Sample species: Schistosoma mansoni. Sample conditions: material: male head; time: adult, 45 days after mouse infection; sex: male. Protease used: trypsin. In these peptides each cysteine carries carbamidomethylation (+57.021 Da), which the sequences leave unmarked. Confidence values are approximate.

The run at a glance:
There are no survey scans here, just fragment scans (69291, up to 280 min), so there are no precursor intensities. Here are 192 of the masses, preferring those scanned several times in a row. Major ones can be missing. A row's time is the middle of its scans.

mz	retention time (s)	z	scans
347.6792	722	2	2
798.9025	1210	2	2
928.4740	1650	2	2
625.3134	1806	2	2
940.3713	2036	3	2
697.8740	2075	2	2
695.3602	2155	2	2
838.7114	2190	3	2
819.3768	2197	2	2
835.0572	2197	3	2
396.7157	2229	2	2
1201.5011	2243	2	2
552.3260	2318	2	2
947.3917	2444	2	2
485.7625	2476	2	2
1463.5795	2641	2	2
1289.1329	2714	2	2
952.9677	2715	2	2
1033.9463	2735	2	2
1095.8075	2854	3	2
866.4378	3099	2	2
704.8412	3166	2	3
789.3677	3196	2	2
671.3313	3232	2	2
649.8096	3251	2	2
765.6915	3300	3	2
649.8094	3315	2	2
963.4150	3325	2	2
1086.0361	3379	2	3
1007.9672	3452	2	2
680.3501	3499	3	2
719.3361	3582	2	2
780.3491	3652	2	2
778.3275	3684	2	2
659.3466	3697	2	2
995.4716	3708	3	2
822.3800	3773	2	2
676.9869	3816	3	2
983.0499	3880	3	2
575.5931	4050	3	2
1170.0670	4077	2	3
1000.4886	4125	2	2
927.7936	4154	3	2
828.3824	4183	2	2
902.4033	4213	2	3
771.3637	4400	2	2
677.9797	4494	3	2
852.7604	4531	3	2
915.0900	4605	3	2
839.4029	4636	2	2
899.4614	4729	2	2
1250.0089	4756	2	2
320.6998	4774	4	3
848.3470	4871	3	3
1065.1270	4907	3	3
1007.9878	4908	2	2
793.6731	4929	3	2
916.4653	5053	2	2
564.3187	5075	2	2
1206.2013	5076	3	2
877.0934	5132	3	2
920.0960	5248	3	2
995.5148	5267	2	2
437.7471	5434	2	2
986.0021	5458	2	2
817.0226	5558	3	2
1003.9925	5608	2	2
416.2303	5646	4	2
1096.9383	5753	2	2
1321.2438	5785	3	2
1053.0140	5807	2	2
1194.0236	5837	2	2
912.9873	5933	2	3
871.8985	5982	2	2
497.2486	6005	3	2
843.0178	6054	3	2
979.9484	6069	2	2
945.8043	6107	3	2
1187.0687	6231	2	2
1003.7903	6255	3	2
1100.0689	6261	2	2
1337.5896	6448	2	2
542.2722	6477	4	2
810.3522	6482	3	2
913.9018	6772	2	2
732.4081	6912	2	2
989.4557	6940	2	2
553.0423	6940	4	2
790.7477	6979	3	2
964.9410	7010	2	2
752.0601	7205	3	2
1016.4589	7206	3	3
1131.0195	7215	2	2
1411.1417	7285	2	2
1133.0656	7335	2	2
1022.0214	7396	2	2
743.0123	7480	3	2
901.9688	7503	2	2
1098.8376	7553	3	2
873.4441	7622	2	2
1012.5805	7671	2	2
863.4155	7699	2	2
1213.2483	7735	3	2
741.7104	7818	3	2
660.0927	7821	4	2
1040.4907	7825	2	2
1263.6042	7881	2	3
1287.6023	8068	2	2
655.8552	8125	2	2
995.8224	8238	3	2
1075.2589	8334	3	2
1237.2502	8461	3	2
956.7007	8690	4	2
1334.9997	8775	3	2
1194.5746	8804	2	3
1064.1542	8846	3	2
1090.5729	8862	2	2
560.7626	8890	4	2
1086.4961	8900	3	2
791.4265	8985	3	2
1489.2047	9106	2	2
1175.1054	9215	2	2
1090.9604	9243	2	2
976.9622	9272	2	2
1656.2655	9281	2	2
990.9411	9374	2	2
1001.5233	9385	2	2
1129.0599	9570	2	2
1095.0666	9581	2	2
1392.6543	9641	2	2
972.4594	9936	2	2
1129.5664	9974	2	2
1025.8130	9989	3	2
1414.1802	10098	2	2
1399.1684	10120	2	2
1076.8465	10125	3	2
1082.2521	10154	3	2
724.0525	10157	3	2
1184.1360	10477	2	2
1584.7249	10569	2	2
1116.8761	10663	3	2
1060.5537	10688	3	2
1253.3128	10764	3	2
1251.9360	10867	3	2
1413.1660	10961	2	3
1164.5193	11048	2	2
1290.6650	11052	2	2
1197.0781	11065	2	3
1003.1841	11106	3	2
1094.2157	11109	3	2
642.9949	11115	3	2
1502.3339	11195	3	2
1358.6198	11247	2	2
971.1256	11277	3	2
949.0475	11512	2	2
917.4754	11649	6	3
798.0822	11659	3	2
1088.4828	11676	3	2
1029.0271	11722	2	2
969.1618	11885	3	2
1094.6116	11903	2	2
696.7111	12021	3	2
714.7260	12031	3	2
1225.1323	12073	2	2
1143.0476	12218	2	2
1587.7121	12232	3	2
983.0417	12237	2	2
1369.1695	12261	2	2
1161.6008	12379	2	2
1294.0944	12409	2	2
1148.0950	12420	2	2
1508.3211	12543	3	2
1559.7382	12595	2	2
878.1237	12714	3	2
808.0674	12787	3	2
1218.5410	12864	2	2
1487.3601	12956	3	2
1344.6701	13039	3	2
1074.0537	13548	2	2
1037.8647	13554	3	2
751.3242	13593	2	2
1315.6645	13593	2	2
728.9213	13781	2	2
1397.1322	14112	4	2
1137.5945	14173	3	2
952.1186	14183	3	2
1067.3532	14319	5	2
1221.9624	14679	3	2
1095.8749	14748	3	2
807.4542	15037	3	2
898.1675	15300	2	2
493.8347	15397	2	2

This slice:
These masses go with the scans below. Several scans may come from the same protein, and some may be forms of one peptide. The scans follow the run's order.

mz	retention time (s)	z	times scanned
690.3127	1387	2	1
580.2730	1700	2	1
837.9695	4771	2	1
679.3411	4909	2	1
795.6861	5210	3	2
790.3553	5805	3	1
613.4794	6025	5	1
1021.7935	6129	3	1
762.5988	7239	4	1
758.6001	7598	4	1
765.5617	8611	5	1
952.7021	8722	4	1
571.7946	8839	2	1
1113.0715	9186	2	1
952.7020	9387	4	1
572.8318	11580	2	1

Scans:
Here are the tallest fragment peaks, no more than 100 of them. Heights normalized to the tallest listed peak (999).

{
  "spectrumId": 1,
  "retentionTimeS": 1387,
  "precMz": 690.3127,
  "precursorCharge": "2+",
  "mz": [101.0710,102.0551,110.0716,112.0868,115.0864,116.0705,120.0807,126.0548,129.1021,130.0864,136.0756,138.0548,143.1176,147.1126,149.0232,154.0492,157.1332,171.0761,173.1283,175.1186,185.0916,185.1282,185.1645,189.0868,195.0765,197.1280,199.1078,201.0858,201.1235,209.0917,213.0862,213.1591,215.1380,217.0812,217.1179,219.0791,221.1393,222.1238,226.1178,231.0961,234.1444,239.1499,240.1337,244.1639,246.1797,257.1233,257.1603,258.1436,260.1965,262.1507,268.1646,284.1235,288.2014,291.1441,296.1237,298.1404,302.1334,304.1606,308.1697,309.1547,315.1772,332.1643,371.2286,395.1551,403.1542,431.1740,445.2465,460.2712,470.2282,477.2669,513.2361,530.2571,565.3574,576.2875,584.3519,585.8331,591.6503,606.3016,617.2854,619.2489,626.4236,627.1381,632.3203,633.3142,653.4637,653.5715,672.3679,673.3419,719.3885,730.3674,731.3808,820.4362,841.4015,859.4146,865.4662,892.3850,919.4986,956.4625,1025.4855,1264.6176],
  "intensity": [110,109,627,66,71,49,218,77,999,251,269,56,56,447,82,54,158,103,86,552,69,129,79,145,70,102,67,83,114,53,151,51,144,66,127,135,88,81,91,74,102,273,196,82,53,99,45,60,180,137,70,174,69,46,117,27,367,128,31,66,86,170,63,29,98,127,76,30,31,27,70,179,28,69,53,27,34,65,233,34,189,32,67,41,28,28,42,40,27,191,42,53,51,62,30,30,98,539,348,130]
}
Peak assignments: none made
Candidate peptides: no peptide assigned

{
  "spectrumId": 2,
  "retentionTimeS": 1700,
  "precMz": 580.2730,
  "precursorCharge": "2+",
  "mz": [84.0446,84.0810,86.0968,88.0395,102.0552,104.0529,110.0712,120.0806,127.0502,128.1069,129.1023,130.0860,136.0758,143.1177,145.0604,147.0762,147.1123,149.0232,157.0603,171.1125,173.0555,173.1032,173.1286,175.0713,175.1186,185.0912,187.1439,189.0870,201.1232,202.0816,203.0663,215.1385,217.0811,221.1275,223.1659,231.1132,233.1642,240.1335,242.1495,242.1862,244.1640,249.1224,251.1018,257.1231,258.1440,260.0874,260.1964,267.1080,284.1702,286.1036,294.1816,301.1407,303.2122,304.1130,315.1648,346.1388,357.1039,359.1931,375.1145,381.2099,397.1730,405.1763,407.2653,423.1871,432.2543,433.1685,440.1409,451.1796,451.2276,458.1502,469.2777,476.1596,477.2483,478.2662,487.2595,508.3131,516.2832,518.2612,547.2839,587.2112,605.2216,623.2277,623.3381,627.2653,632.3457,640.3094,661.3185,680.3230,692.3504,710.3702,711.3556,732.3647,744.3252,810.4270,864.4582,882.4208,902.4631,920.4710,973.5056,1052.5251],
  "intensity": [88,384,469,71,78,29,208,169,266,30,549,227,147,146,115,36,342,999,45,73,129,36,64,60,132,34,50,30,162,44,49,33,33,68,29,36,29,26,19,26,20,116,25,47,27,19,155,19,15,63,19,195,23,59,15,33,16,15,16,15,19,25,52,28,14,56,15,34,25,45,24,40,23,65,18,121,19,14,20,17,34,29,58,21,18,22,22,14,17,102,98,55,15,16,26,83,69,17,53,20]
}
Peak assignments: none made
Candidate peptides: no reliable match

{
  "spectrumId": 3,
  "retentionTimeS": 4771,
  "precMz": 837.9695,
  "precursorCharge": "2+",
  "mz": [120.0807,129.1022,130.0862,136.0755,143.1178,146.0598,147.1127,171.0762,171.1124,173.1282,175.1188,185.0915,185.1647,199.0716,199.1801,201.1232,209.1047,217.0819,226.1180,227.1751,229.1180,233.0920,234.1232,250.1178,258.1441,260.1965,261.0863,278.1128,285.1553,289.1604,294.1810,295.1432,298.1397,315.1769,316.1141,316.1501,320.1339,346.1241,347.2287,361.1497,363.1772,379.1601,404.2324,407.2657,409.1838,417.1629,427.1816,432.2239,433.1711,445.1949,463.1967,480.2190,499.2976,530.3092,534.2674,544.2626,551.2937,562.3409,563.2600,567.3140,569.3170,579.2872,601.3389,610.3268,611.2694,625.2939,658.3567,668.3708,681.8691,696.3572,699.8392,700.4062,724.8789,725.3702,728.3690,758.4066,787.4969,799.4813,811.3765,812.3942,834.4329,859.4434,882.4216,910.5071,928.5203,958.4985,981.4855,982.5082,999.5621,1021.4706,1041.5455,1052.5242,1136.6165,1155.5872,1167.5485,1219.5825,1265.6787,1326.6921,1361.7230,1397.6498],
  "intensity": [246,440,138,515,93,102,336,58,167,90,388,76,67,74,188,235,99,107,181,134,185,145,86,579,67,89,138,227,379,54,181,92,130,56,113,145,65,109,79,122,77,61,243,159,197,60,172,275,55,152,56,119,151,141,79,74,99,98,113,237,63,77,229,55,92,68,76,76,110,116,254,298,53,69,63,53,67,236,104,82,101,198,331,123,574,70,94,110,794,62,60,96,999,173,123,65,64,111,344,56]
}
Peak assignments: {"y1": 175.12, "y2": 289.16, "y5": 530.31, "y6": 601.34, "y7": 700.41, "y8": 799.48, "y9": 928.52, "y10": 999.56, "y11": 1136.62, "y13": 1361.72, "y14²⁺": 724.88, "b2": 227.18, "y9-H2O": 910.51, "b6-H2O": 658.36, "b8-NH3": 859.44, "b9-NH3": 958.50, "a2": 199.18, "int(PQH)": 363.18, "int(PQHAE)": 563.26}
Candidate peptides:
#1 LLSPQHAEVVAGALNR - 0.99
Protein: Ran binding protein 9-related (G4VEU8)
Likely co-fragmented peptide: NYTEDAVADEYGTVK [z=2] - y1 147.11, b2 278.11, y3 347.23, b3 379.16, y5 567.31, y6 696.36, y7 811.38, y8 882.42, y9 981.49, y10 1052.52, y11 1167.55, y13 1397.65

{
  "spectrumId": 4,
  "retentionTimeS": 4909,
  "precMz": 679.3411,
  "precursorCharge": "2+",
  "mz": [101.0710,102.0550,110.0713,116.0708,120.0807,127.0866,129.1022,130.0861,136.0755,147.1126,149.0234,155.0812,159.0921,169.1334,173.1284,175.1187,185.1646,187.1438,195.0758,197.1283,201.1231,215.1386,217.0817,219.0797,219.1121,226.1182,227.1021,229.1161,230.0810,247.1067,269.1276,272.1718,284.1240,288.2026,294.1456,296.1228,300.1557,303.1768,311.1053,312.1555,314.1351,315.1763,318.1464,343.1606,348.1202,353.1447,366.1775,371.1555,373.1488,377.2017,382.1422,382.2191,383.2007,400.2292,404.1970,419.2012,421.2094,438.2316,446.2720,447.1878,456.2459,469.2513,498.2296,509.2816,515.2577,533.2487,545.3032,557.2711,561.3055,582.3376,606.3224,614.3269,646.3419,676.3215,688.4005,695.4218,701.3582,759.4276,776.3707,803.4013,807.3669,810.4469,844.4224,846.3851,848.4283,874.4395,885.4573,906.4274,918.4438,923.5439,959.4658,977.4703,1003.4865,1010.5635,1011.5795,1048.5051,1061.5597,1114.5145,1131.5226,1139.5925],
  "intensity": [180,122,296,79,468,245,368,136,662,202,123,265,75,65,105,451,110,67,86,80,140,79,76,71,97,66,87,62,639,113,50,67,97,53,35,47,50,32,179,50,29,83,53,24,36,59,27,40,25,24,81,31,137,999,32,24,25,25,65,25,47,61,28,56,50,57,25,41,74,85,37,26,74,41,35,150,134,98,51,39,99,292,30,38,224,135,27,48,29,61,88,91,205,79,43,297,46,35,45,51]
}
Peak assignments: {"y1": 175.12, "y2": 272.17, "y3": 419.20, "y4": 533.25, "y7": 874.44, "b2": 155.08, "b3": 284.12, "b4": 371.16, "y4-CH4SO": 469.25, "y5-CH4SO": 582.34, "y6-CH4SO": 695.42, "y7-CH4SO": 810.45, "y9-CH4SO": 1010.56, "b4-H2O": 353.14, "a2": 127.09, "a4": 343.16, "immonium E": 102.06}
Candidate peptides:
#1 GPESIDLINM[+15.9949]PR - 0.90
Protein: EGF-like domain-containing protein (G4VMM4)

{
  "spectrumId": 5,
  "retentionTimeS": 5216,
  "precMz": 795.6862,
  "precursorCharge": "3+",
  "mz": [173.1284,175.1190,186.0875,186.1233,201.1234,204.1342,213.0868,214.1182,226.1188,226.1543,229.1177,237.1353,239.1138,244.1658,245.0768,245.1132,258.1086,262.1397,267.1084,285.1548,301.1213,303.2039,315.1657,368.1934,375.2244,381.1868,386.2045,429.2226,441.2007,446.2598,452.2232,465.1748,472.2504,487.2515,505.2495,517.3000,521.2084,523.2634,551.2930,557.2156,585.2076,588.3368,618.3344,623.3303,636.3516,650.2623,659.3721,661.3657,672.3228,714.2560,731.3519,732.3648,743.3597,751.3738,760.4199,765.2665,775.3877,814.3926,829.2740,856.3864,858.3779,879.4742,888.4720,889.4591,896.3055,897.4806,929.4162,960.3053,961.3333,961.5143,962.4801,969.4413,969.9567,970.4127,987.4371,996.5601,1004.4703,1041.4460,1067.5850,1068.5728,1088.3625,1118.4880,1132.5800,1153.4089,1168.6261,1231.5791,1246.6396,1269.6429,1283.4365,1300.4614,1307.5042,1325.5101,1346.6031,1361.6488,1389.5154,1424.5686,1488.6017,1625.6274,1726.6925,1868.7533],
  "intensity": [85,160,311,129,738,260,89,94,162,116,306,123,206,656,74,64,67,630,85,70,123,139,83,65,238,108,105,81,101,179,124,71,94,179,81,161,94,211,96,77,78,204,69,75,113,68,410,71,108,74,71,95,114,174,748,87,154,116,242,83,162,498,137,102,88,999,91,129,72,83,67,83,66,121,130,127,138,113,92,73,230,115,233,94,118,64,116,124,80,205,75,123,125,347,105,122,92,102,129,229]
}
Peak assignments: {"y2": 262.14, "y3": 375.22, "y4": 446.26, "y5": 517.30, "y6": 588.34, "y7": 659.37, "y8": 760.42, "y9": 897.48, "y10": 996.56, "y11": 1067.59, "y12": 1168.63, "y18²⁺": 969.44, "b2": 186.09, "b5": 585.21, "b6": 714.26, "b7": 829.27, "b8": 960.31, "b9": 1088.36, "b12": 1389.52, "b13": 1488.60, "b14": 1625.63, "b15": 1726.69, "b17": 1868.75, "b18²⁺": 970.41, "y2-NH3": 245.11, "y9-H2O": 879.47, "b5-CH4SO": 521.21, "b11-H2O": 1300.46, "b12-CH4SO": 1325.51, "b13-CH4SO": 1424.57, "a5": 557.22, "int(LD-CO)": 201.12, "int(AAA)": 214.12, "int(LD)": 229.12, "int(VH)": 237.14, "int(HT)": 239.11, "int(ED)": 245.08, "int(QE)": 258.11, "int(HE)": 267.11, "int(AAAA)": 285.15, "int(TAAA)": 315.17, "int(HTAA)": 381.19}
Candidate peptides:
#1 NADM[+15.9949]HEDMQETAVHTAAAALDK - 0.99
Protein: Probable dynein light chain (Q94748)

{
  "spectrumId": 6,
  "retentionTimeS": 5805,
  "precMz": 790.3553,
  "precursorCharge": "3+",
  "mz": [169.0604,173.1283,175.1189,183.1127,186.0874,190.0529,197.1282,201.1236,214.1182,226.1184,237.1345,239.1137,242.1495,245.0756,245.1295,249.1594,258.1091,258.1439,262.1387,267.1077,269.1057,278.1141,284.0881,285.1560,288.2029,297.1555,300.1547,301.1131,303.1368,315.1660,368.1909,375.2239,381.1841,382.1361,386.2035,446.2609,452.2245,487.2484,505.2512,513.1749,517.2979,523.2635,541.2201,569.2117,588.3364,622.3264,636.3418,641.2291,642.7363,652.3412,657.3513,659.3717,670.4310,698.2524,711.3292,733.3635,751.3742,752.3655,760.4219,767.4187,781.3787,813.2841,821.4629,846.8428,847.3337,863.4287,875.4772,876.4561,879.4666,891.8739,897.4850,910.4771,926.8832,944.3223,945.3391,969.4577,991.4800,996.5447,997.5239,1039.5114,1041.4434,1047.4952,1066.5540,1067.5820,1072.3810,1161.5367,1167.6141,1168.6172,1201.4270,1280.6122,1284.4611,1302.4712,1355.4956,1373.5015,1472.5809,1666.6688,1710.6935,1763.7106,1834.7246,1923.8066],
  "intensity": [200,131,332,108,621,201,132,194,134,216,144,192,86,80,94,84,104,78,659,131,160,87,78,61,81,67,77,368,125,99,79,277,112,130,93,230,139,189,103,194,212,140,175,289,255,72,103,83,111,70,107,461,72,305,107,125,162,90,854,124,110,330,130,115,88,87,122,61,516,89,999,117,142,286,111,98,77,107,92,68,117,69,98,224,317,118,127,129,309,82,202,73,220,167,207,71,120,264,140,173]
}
Against scan 5, the neutral mass is about 15.99 Da lighter. Shared peaks include scan 5's y6, y7, y8, y9, y10, y11, y12 and y18²⁺. Moved by the same mass: that scan's b5 to 569.21, b6 to 698.25, b7 to 813.28, b8 to 944.32, b9 to 1072.38.
Peak assignments: {"y2": 262.14, "y3": 375.22, "y4": 446.26, "y5": 517.30, "y6": 588.34, "y7": 659.37, "y8": 760.42, "y9": 897.49, "y10": 996.54, "y11": 1067.58, "y12": 1168.62, "y18²⁺": 969.46, "b2": 186.09, "b3": 301.11, "b5": 569.21, "b6": 698.25, "b7": 813.28, "b8": 944.32, "b9": 1072.38, "b10": 1201.43, "b11": 1302.47, "b12": 1373.50, "b13": 1472.58, "b15": 1710.69, "b17²⁺": 926.88, "b18": 1923.81, "y9-H2O": 879.47, "b2-NH3": 169.06, "b3-NH3": 284.09, "b11-H2O": 1284.46, "b11-H2O²⁺": 642.74, "b12-H2O": 1355.50, "b15-H2O²⁺": 846.84, "b15-NH3²⁺": 847.33, "b16-H2O": 1763.71, "b17-H2O": 1834.72, "a5": 541.22, "int(AAA)": 214.12, "int(VH)": 237.13, "int(HT)": 239.11, "int(ED)": 245.08, "int(QE)": 258.11, "int(HE)": 267.11, "int(MH)": 269.11, "int(AAAA)": 285.16, "int(ALD)": 300.15, "int(TAAA)": 315.17, "int(HED)": 382.14, "int(DMHE)": 513.17}
Candidate peptides:
#1 NADMHEDMQETAVHTAAAALDK - 0.98
Protein: Probable dynein light chain (Q94748)

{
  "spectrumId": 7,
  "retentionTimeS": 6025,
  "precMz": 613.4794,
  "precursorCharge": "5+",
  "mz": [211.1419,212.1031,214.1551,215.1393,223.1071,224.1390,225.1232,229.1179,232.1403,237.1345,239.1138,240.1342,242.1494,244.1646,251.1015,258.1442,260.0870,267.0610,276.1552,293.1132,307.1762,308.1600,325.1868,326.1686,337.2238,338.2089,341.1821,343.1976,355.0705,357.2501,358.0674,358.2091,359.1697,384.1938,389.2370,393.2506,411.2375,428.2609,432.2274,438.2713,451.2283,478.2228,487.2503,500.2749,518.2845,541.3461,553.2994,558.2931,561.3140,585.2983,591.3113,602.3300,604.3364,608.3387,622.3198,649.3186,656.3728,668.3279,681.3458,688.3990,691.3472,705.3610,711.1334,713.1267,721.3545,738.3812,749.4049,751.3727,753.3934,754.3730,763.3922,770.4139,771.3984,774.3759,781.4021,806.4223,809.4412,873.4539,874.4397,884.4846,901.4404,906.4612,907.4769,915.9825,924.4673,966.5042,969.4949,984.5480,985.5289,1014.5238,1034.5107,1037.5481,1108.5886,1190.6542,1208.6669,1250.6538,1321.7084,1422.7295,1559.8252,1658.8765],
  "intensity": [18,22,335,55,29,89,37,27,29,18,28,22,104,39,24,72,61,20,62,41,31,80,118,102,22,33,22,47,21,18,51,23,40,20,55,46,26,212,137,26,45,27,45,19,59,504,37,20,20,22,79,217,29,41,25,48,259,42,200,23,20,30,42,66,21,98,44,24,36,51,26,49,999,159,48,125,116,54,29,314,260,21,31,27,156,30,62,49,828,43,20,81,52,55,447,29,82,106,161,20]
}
Peak assignments: {"y2": 276.16, "y3": 389.24, "y4": 518.28, "y5": 681.35, "y5²⁺": 341.18, "y6": 809.44, "y7": 924.47, "y8": 1037.55, "y9": 1108.59, "y11": 1250.65, "y12": 1321.71, "y13": 1422.73, "y14": 1559.83, "y15": 1658.88, "y17²⁺": 915.98, "b5²⁺": 293.11, "y2-H2O": 258.14, "y4-H2O": 500.27, "y7-H2O": 906.46, "y14-H2O²⁺": 771.40, "y17-NH3²⁺": 907.48}
Candidate peptides:
#1 NADM[+15.9949]HEDM[+15.9949]QETAVHTAAAALDKYEIEK - 0.99
Protein: Probable dynein light chain (Q94748)

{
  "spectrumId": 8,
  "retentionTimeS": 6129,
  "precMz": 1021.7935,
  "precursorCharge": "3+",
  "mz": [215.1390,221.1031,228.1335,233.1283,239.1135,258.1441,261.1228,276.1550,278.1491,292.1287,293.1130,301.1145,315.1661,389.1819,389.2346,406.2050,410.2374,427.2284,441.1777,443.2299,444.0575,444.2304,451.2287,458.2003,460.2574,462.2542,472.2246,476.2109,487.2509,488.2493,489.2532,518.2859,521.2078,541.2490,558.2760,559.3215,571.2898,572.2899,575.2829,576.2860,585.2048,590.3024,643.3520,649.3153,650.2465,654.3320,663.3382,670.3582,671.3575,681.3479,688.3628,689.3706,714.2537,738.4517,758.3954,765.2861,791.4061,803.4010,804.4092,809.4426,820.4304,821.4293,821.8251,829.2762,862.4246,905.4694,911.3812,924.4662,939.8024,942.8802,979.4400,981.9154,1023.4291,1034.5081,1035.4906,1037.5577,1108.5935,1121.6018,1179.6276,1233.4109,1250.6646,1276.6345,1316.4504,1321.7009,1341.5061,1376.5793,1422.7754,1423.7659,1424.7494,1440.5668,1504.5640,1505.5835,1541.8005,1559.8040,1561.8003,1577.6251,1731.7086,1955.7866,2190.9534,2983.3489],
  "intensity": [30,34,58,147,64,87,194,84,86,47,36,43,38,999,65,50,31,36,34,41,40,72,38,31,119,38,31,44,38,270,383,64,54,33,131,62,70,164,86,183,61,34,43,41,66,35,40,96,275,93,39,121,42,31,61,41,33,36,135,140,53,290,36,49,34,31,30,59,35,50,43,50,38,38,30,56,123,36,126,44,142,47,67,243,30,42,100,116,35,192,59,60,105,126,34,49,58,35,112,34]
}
Same neutral mass as scan 7, in a different charge state, but 2 min later. Shared peaks include that scan's y5, y6, y7, y8, y9, y11, y12 and y14.
Peak assignments: {"y2": 276.16, "y3": 389.23, "y4": 518.29, "y5": 681.35, "y6": 809.44, "y7": 924.47, "y8": 1037.56, "y9": 1108.59, "y10": 1179.63, "y11": 1250.66, "y12": 1321.70, "y14": 1559.80, "b3": 301.11, "b5": 585.20, "b5²⁺": 293.11, "b6": 714.25, "b7": 829.28, "b10": 1233.41, "b13": 1504.56, "b17²⁺": 942.88, "b18": 1955.79, "y2-H2O": 258.14, "y5-H2O": 663.34, "y14-H2O": 1541.80, "y15-NH3²⁺": 821.43, "b5-CH4SO": 521.21, "b7-CH4SO": 765.29, "b11-H2O": 1316.45, "b12-CH4SO": 1341.51, "b13-CH4SO": 1440.57, "b14-CH4SO": 1577.63, "int(TAAA)": 315.17}
Candidate peptides:
#1 NADM[+15.9949]HEDM[+15.9949]QETAVHTAAAALDKYEIEK - 0.99
Protein: Probable dynein light chain (Q94748)

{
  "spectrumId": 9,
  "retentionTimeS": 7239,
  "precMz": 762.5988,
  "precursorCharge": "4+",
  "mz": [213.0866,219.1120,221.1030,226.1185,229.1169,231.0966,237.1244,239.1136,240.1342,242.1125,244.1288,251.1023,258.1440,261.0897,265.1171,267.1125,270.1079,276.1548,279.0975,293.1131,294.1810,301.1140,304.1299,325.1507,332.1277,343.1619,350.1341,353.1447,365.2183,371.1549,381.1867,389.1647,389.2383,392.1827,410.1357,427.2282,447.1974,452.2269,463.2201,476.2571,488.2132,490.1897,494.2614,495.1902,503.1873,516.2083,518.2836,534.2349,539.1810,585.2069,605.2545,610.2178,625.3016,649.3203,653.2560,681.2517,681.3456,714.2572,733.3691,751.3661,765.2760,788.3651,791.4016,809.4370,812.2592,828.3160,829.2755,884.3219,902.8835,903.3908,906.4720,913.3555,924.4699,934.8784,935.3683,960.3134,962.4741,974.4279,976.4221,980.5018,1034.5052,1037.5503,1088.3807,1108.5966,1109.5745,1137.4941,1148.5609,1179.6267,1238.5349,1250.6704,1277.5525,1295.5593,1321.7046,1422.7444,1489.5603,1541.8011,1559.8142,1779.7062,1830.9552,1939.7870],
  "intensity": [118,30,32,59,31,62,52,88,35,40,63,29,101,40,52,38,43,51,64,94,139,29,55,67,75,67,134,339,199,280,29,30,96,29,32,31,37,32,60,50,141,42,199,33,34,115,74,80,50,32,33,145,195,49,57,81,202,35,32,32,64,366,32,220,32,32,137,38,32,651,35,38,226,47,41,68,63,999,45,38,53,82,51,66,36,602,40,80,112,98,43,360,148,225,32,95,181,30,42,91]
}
Compared with scan 8, the neutral mass is about 15.99 Da lighter. Shared peaks include that scan's y6, y7, y8, y9, y10, y11, y12 and y14. Shifted by that mass, divided by the ion's charge: scan 8's b17²⁺ to 934.88, b18 to 1939.79.
Peak assignments: {"y2": 276.15, "y3": 389.24, "y4": 518.28, "y5": 681.35, "y6": 809.44, "y7": 924.47, "y8": 1037.55, "y9": 1108.60, "y10": 1179.63, "y11": 1250.67, "y12": 1321.70, "y13": 1422.74, "y14": 1559.81, "y17": 1830.96, "y18²⁺": 980.50, "b3": 301.11, "b5": 585.21, "b6": 714.26, "b7": 829.28, "b8": 960.31, "b9": 1088.38, "b17²⁺": 934.88, "b18": 1939.79, "y2-H2O": 258.14, "y14-H2O": 1541.80, "b7-CH4SO": 765.28, "b7-NH3": 812.26, "b16-H2O": 1779.71, "int(TAA-H2O)": 226.12, "int(TAA)": 244.13, "int(HTAA)": 381.19}
Candidate peptides:
#1 NADM[+15.9949]HEDMQETAVHTAAAALDKYEIEK - 0.99
Protein: Probable dynein light chain (Q94748)

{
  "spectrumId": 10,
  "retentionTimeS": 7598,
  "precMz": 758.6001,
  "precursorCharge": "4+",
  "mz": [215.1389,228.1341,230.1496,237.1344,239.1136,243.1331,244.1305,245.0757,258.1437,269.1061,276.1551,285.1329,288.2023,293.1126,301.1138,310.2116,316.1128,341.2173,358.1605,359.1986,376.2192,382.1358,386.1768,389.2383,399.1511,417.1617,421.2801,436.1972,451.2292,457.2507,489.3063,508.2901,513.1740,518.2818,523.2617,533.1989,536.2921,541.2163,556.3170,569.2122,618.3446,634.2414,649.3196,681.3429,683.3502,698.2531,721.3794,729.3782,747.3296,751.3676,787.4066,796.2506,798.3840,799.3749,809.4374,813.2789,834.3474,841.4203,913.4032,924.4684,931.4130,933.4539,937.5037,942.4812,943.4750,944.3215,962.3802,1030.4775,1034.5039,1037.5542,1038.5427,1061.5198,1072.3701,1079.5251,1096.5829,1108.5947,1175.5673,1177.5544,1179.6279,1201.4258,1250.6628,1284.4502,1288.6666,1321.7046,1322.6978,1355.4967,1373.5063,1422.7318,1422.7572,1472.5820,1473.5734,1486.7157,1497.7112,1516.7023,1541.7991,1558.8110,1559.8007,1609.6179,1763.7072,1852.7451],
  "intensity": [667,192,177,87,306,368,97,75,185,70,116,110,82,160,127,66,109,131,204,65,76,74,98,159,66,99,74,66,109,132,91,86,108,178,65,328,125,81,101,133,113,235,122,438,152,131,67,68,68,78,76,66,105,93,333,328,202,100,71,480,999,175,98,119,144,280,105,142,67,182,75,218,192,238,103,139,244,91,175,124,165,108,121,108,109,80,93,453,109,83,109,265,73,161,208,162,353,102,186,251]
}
Compared with scan 9, this peptide measures about 15.99 Da lighter. The peaks in common include that scan's y7, y8, y9, y10, y11, y12, y13 and y14. Shifted by that mass: that scan's b5 to 569.21, b6 to 698.25, b7 to 813.28, b8 to 944.32, b9 to 1072.37.
Peak assignments: {"y2": 276.16, "y3": 389.24, "y4": 518.28, "y5": 681.34, "y6": 809.44, "y7": 924.47, "y8": 1037.55, "y9": 1108.59, "y10": 1179.63, "y11": 1250.66, "y12": 1321.70, "y13": 1422.76, "y14": 1559.80, "b3": 301.11, "b5": 569.21, "b6": 698.25, "b7": 813.28, "b8": 944.32, "b9": 1072.37, "b10": 1201.43, "b12": 1373.51, "b13": 1472.58, "b14": 1609.62, "b17": 1852.75, "y2-H2O": 258.14, "y14-H2O": 1541.80, "b7-NH3": 796.25, "b11-H2O": 1284.45, "b12-H2O": 1355.50, "b16-H2O": 1763.71, "a5": 541.22, "int(TAA)": 244.13, "int(HED)": 382.14, "int(DMHE)": 513.17, "y12+i": 1322.70, "b13+i": 1473.57}
Candidate peptides:
#1 NADMHEDMQETAVHTAAAALDKYEIEK - 0.99
Protein: Probable dynein light chain (Q94748)
Likely co-fragmented peptide: LEDAETKPIVM[+15.9949]VPSITHFDD [z=3] - b2 243.13, b3 358.16, y4 533.20, y5 634.24, y6 747.33, y8 931.41, y9 1030.48, b10 1096.58, y13 1486.72

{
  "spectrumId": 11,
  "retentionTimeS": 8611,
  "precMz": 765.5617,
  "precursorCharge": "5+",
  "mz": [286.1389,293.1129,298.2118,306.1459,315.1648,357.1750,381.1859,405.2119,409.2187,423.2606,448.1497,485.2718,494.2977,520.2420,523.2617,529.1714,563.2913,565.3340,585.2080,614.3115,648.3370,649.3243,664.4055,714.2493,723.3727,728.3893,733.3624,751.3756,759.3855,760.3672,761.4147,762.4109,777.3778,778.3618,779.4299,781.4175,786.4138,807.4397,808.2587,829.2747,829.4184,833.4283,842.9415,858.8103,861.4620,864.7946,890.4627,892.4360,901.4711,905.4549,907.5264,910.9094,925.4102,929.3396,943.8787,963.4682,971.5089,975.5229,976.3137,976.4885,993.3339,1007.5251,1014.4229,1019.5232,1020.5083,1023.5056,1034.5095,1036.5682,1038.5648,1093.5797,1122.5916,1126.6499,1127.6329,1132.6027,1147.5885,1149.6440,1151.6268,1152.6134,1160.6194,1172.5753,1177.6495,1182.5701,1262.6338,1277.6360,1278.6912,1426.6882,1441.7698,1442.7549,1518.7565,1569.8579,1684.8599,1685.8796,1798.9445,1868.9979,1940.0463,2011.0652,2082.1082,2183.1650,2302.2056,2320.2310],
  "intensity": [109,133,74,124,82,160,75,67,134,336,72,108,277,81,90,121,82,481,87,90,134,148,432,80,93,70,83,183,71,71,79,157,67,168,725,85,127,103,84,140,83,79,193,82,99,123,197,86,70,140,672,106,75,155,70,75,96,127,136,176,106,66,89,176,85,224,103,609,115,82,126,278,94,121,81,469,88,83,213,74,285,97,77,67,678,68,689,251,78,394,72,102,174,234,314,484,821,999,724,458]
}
Relative to scan 7, this peptide measures about 760.41 Da heavier. The peaks in common include scan 7's b5²⁺. Shifted by that mass: scan 7's y2 to 1036.57 (y9 here), y3 to 1149.64 (y10 here), y4 to 1278.69 (y11 here), y5 to 1441.77 (y12 here), y6 to 1569.86 (y13 here).
Peak assignments: {"y3": 423.26, "y4": 494.30, "y5": 565.33, "y6": 664.41, "y7": 779.43, "y8": 907.53, "y9": 1036.57, "y10": 1149.64, "y11": 1278.69, "y12": 1441.77, "y13": 1569.86, "y14": 1684.86, "y14²⁺": 842.94, "y16": 1869.00, "y17": 1940.05, "y18": 2011.07, "y19": 2082.11, "y20": 2183.17, "y20³⁺": 728.39, "y21": 2320.23, "y21²⁺": 1160.62, "b4": 448.15, "b5": 585.21, "b5²⁺": 293.11, "b6": 714.25, "b7": 829.27, "b8": 976.31, "y7-H2O": 761.41, "y7-NH3": 762.41, "y21-H2O": 2302.21, "int(DVA)": 286.14, "int(AAY)": 306.15, "int(TAAA)": 315.16, "int(DVAA)": 357.18, "int(HTAA)": 381.19, "int(VAAY)": 405.21, "int(TAVH)": 409.22, "int(DM[+15.9949]HE)": 529.17}
Candidate peptides:
#1 NADM[+15.9949]HEDM[+15.9949]QETAVHTAAAALDKYEIEKDVAAYIK - 0.99
Protein: Probable dynein light chain (Q94748)

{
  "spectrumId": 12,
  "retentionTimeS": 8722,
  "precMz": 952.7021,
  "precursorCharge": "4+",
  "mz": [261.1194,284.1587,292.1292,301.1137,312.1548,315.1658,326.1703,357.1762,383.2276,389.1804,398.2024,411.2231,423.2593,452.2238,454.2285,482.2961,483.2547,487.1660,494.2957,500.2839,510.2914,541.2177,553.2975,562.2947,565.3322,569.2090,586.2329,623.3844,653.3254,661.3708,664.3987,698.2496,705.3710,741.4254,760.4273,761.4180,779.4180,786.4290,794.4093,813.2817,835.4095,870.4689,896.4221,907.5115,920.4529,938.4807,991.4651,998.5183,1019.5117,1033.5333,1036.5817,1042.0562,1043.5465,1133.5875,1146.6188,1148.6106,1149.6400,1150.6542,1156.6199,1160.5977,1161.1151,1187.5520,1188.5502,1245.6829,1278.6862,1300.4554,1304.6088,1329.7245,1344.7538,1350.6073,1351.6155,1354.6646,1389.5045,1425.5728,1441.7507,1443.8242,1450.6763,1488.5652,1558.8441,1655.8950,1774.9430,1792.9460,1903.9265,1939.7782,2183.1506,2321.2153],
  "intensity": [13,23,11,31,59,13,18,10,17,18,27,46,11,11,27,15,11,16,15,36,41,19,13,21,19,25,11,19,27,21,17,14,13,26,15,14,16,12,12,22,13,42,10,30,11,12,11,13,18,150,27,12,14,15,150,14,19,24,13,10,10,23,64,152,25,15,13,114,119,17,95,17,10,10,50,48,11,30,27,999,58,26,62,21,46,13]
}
Compared with scan 11, this peptide measures about 15.99 Da lighter. Shared peaks include that scan's y7, y8, y9, y10, y11, y12, y20 and y21²⁺. Moved by the same mass: scan 11's b5 to 569.21, b6 to 698.25, b7 to 813.28.
Peak assignments: {"y3": 423.26, "y4": 494.30, "y5": 565.33, "y6": 664.40, "y7": 779.42, "y8": 907.51, "y9": 1036.58, "y10": 1149.64, "y11": 1278.69, "y12": 1441.75, "y14³⁺": 562.29, "y20": 2183.15, "y21²⁺": 1160.60, "y23²⁺": 1245.68, "b3": 301.11, "b5": 569.21, "b6": 698.25, "b7": 813.28, "b12": 1389.50, "b13": 1488.57, "b18": 1939.78, "y7-H2O": 761.42, "b11-H2O": 1300.46, "a5": 541.22}
Candidate peptides:
#1 NADMHEDM[+15.9949]QETAVHTAAAALDKYEIEKDVAAYIK - 0.99
Protein: Probable dynein light chain (Q94748)

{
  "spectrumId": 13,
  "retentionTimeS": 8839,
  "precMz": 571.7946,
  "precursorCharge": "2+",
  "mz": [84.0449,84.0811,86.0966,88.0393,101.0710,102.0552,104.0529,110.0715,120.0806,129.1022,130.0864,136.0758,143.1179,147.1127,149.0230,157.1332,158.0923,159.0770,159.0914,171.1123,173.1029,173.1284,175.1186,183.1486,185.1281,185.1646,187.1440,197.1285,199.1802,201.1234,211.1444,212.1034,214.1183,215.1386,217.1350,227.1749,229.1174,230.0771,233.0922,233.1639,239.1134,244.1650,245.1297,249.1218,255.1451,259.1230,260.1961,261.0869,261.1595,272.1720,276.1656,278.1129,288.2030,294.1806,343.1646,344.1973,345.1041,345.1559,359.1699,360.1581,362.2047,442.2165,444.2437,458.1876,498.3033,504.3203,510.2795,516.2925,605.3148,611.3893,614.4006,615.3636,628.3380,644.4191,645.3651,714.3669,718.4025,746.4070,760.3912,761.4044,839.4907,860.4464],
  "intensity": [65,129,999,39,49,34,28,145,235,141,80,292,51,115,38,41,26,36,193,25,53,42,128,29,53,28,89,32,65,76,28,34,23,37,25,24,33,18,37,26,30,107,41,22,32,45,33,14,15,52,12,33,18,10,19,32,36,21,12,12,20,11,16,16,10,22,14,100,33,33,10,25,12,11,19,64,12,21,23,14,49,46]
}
Peak assignments: {"y1": 175.12, "y2": 288.20, "b2": 159.08, "y1-NH3": 158.09, "immonium L/I": 86.10, "immonium D": 88.04, "immonium F": 120.08}
Candidate peptides:
#1 SADSFLSFLR - 0.45
#2 something unlisted - 0.55
Protein: General transcription and DNA repair factor IIH helicase subunit XPD (A0A3Q0KUN3), if the peptide is right

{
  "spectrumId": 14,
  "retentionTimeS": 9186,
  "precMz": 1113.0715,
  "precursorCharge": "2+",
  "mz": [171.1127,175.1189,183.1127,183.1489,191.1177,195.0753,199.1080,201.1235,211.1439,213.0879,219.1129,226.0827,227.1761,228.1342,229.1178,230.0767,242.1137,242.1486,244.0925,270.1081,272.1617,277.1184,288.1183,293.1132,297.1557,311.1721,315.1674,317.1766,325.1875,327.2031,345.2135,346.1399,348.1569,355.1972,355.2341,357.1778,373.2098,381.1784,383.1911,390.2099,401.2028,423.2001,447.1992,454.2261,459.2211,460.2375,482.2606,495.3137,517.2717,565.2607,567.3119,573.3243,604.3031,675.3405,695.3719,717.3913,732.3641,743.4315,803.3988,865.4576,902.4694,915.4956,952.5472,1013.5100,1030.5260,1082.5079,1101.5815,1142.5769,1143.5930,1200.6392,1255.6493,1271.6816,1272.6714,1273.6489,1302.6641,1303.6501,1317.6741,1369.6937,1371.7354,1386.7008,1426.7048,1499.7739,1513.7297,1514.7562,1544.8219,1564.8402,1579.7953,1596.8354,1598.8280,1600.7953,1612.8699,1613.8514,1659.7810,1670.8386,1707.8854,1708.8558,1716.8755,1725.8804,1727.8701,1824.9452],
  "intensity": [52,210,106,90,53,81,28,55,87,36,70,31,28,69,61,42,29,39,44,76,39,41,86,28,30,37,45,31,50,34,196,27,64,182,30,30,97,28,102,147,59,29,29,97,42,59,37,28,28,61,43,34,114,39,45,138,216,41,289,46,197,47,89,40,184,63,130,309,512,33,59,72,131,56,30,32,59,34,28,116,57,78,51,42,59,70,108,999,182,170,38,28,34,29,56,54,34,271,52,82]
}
Peak assignments: {"y1": 175.12, "y4": 517.27, "y5": 604.30, "y6": 675.34, "y7": 732.36, "y8": 803.40, "y9": 902.47, "y10": 1030.53, "y13": 1386.70, "y14": 1499.77, "y15": 1596.84, "y16": 1725.88, "y17": 1824.95, "b3": 288.12, "b4": 401.20, "b17": 1708.86, "y10-NH3": 1013.51, "y15-NH3": 1579.80, "b2-H2O": 213.09, "b3-H2O": 270.11, "b4-H2O": 383.19, "b5-H2O": 482.26, "a4": 373.21, "int(GI)": 171.11, "int(SL-H2O)": 183.11, "int(PL-CO)": 183.15, "int(SL)": 201.12, "int(PL)": 211.14, "int(NE-H2O)": 226.08, "int(LN)": 228.13, "int(VE)": 229.12, "int(ND)": 230.08, "int(LQ)": 242.15, "int(NE)": 244.09, "int(TGI)": 272.16, "int(SLN-H2O)": 297.16, "int(SLN)": 315.17, "int(PLN)": 325.19, "int(LNE)": 357.18, "int(EPLN)": 454.23, "int(PLNEL)": 567.31, "int(PLNELQ)": 695.37}
Candidate peptides:
#1 ETGIVEPLNELQVAGASLNDR - 0.99
Protein: Ran binding protein 9-related (G4VEU8)

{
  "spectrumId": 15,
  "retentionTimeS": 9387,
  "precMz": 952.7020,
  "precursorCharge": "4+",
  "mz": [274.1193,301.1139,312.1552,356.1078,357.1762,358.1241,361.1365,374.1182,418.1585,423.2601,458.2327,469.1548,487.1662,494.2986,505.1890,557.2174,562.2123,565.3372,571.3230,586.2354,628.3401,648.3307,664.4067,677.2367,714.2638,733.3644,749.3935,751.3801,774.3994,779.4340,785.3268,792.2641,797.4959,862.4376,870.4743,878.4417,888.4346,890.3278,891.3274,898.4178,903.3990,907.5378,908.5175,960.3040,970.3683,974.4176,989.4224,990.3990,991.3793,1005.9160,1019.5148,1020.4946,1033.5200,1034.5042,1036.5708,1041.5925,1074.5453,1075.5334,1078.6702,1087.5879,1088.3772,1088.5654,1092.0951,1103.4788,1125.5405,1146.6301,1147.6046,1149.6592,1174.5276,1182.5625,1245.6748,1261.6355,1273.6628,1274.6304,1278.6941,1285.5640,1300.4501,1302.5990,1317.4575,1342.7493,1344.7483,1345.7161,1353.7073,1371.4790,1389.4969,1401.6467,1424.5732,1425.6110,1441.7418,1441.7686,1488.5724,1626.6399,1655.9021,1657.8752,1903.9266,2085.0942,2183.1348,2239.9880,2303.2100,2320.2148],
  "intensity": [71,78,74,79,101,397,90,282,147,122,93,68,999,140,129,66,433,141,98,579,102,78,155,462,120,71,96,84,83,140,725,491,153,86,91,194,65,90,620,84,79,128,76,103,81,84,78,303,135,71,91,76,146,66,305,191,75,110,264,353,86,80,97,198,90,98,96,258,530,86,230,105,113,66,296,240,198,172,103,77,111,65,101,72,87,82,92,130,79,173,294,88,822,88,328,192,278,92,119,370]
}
Same precursor as scan 12, but 11 min later. A modification may sit on another residue here, which would move the fragments between the two sites. The peaks in common include that scan's y6, y7, y9, y10, y11, y12, y20 and y23²⁺.
Peak assignments: {"y3": 423.26, "y4": 494.30, "y5": 565.34, "y6": 664.41, "y7": 779.43, "y8": 907.54, "y9": 1036.57, "y10": 1149.66, "y11": 1278.69, "y12": 1441.77, "y20": 2183.13, "y20²⁺": 1092.10, "y21": 2320.21, "y23²⁺": 1245.67, "b3": 301.11, "b6": 714.26, "b8": 960.30, "b9": 1088.38, "b12": 1389.50, "b13": 1488.57, "b19²⁺": 1005.92, "y21-NH3": 2303.21, "b11-H2O": 1300.45, "b12-H2O": 1371.48, "b13-CH4SO": 1424.57, "int(DVAA)": 357.18}
Candidate peptides:
#1 NADM[+15.9949]HEDMQETAVHTAAAALDKYEIEKDVAAYIK - 0.55
#2 NADMHEDM[+15.9949]QETAVHTAAAALDKYEIEKDVAAYIK - 0.45
Protein: Probable dynein light chain (Q94748)

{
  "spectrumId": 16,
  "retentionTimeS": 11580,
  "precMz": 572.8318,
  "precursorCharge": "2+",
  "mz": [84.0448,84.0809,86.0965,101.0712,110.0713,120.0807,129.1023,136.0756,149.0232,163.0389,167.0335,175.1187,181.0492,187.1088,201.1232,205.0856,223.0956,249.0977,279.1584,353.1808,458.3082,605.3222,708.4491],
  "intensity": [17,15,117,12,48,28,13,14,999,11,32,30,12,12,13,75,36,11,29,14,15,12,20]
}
Peak assignments: {"y1": 175.12, "b3-NH3": 353.18, "a1": 101.07, "immonium E-H2O": 84.04, "immonium L/I": 86.10}
Candidate peptides:
#1 QLQMLELIR at M+1 - 0.40
#2 something unlisted - 0.60
Protein: Ran binding protein 9-related (G4VEU8), if the peptide is right

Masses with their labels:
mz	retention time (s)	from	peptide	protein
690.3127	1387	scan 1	unknown	-
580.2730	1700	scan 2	unknown	-
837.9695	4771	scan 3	LLSPQHAEVVAGALNR	Ran binding protein 9-related (G4VEU8)
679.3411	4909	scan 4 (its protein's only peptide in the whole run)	GPESIDLINM[+15.9949]PR	EGF-like domain-containing protein (G4VMM4) (rests on one peptide)
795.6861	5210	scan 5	NADM[+15.9949]HEDMQETAVHTAAAALDK	Probable dynein light chain (Q94748)
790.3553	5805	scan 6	NADMHEDMQETAVHTAAAALDK	Probable dynein light chain (Q94748)
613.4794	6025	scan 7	NADM[+15.9949]HEDM[+15.9949]QETAVHTAAAALDKYEIEK	Probable dynein light chain (Q94748)
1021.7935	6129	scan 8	NADM[+15.9949]HEDM[+15.9949]QETAVHTAAAALDKYEIEK	Probable dynein light chain (Q94748)
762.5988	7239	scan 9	NADM[+15.9949]HEDMQETAVHTAAAALDKYEIEK	Probable dynein light chain (Q94748)
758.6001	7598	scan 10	NADMHEDMQETAVHTAAAALDKYEIEK	Probable dynein light chain (Q94748)
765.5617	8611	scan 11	NADM[+15.9949]HEDM[+15.9949]QETAVHTAAAALDKYEIEKDVAAYIK	Probable dynein light chain (Q94748)
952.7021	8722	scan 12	NADMHEDM[+15.9949]QETAVHTAAAALDKYEIEKDVAAYIK	Probable dynein light chain (Q94748)
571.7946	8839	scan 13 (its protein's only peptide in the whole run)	SADSFLSFLR (only a guess)	General transcription and DNA repair factor IIH helicase subunit XPD (A0A3Q0KUN3), if the peptide is right (rests on one peptide)
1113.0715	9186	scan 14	ETGIVEPLNELQVAGASLNDR	Ran binding protein 9-related (G4VEU8)
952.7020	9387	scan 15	NADM[+15.9949]HEDMQETAVHTAAAALDKYEIEKDVAAYIK (site uncertain)	Probable dynein light chain (Q94748)
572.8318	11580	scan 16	QLQMLELIR at M+1 (only a guess)	Ran binding protein 9-related (G4VEU8), if the peptide is right

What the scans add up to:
- Scans 3 and 14: 2 peptides of Ran binding protein 9-related (G4VEU8). These scans cover residues 78-98 and 198-213 of its 278 residues. Scan 16 may belong here too.
- Scans 5, 6, 7, 8, 9, 10, 11, 12 and 15: 3 peptides of Probable dynein light chain (Q94748). These scans cover residues 10-43 of its 89 residues.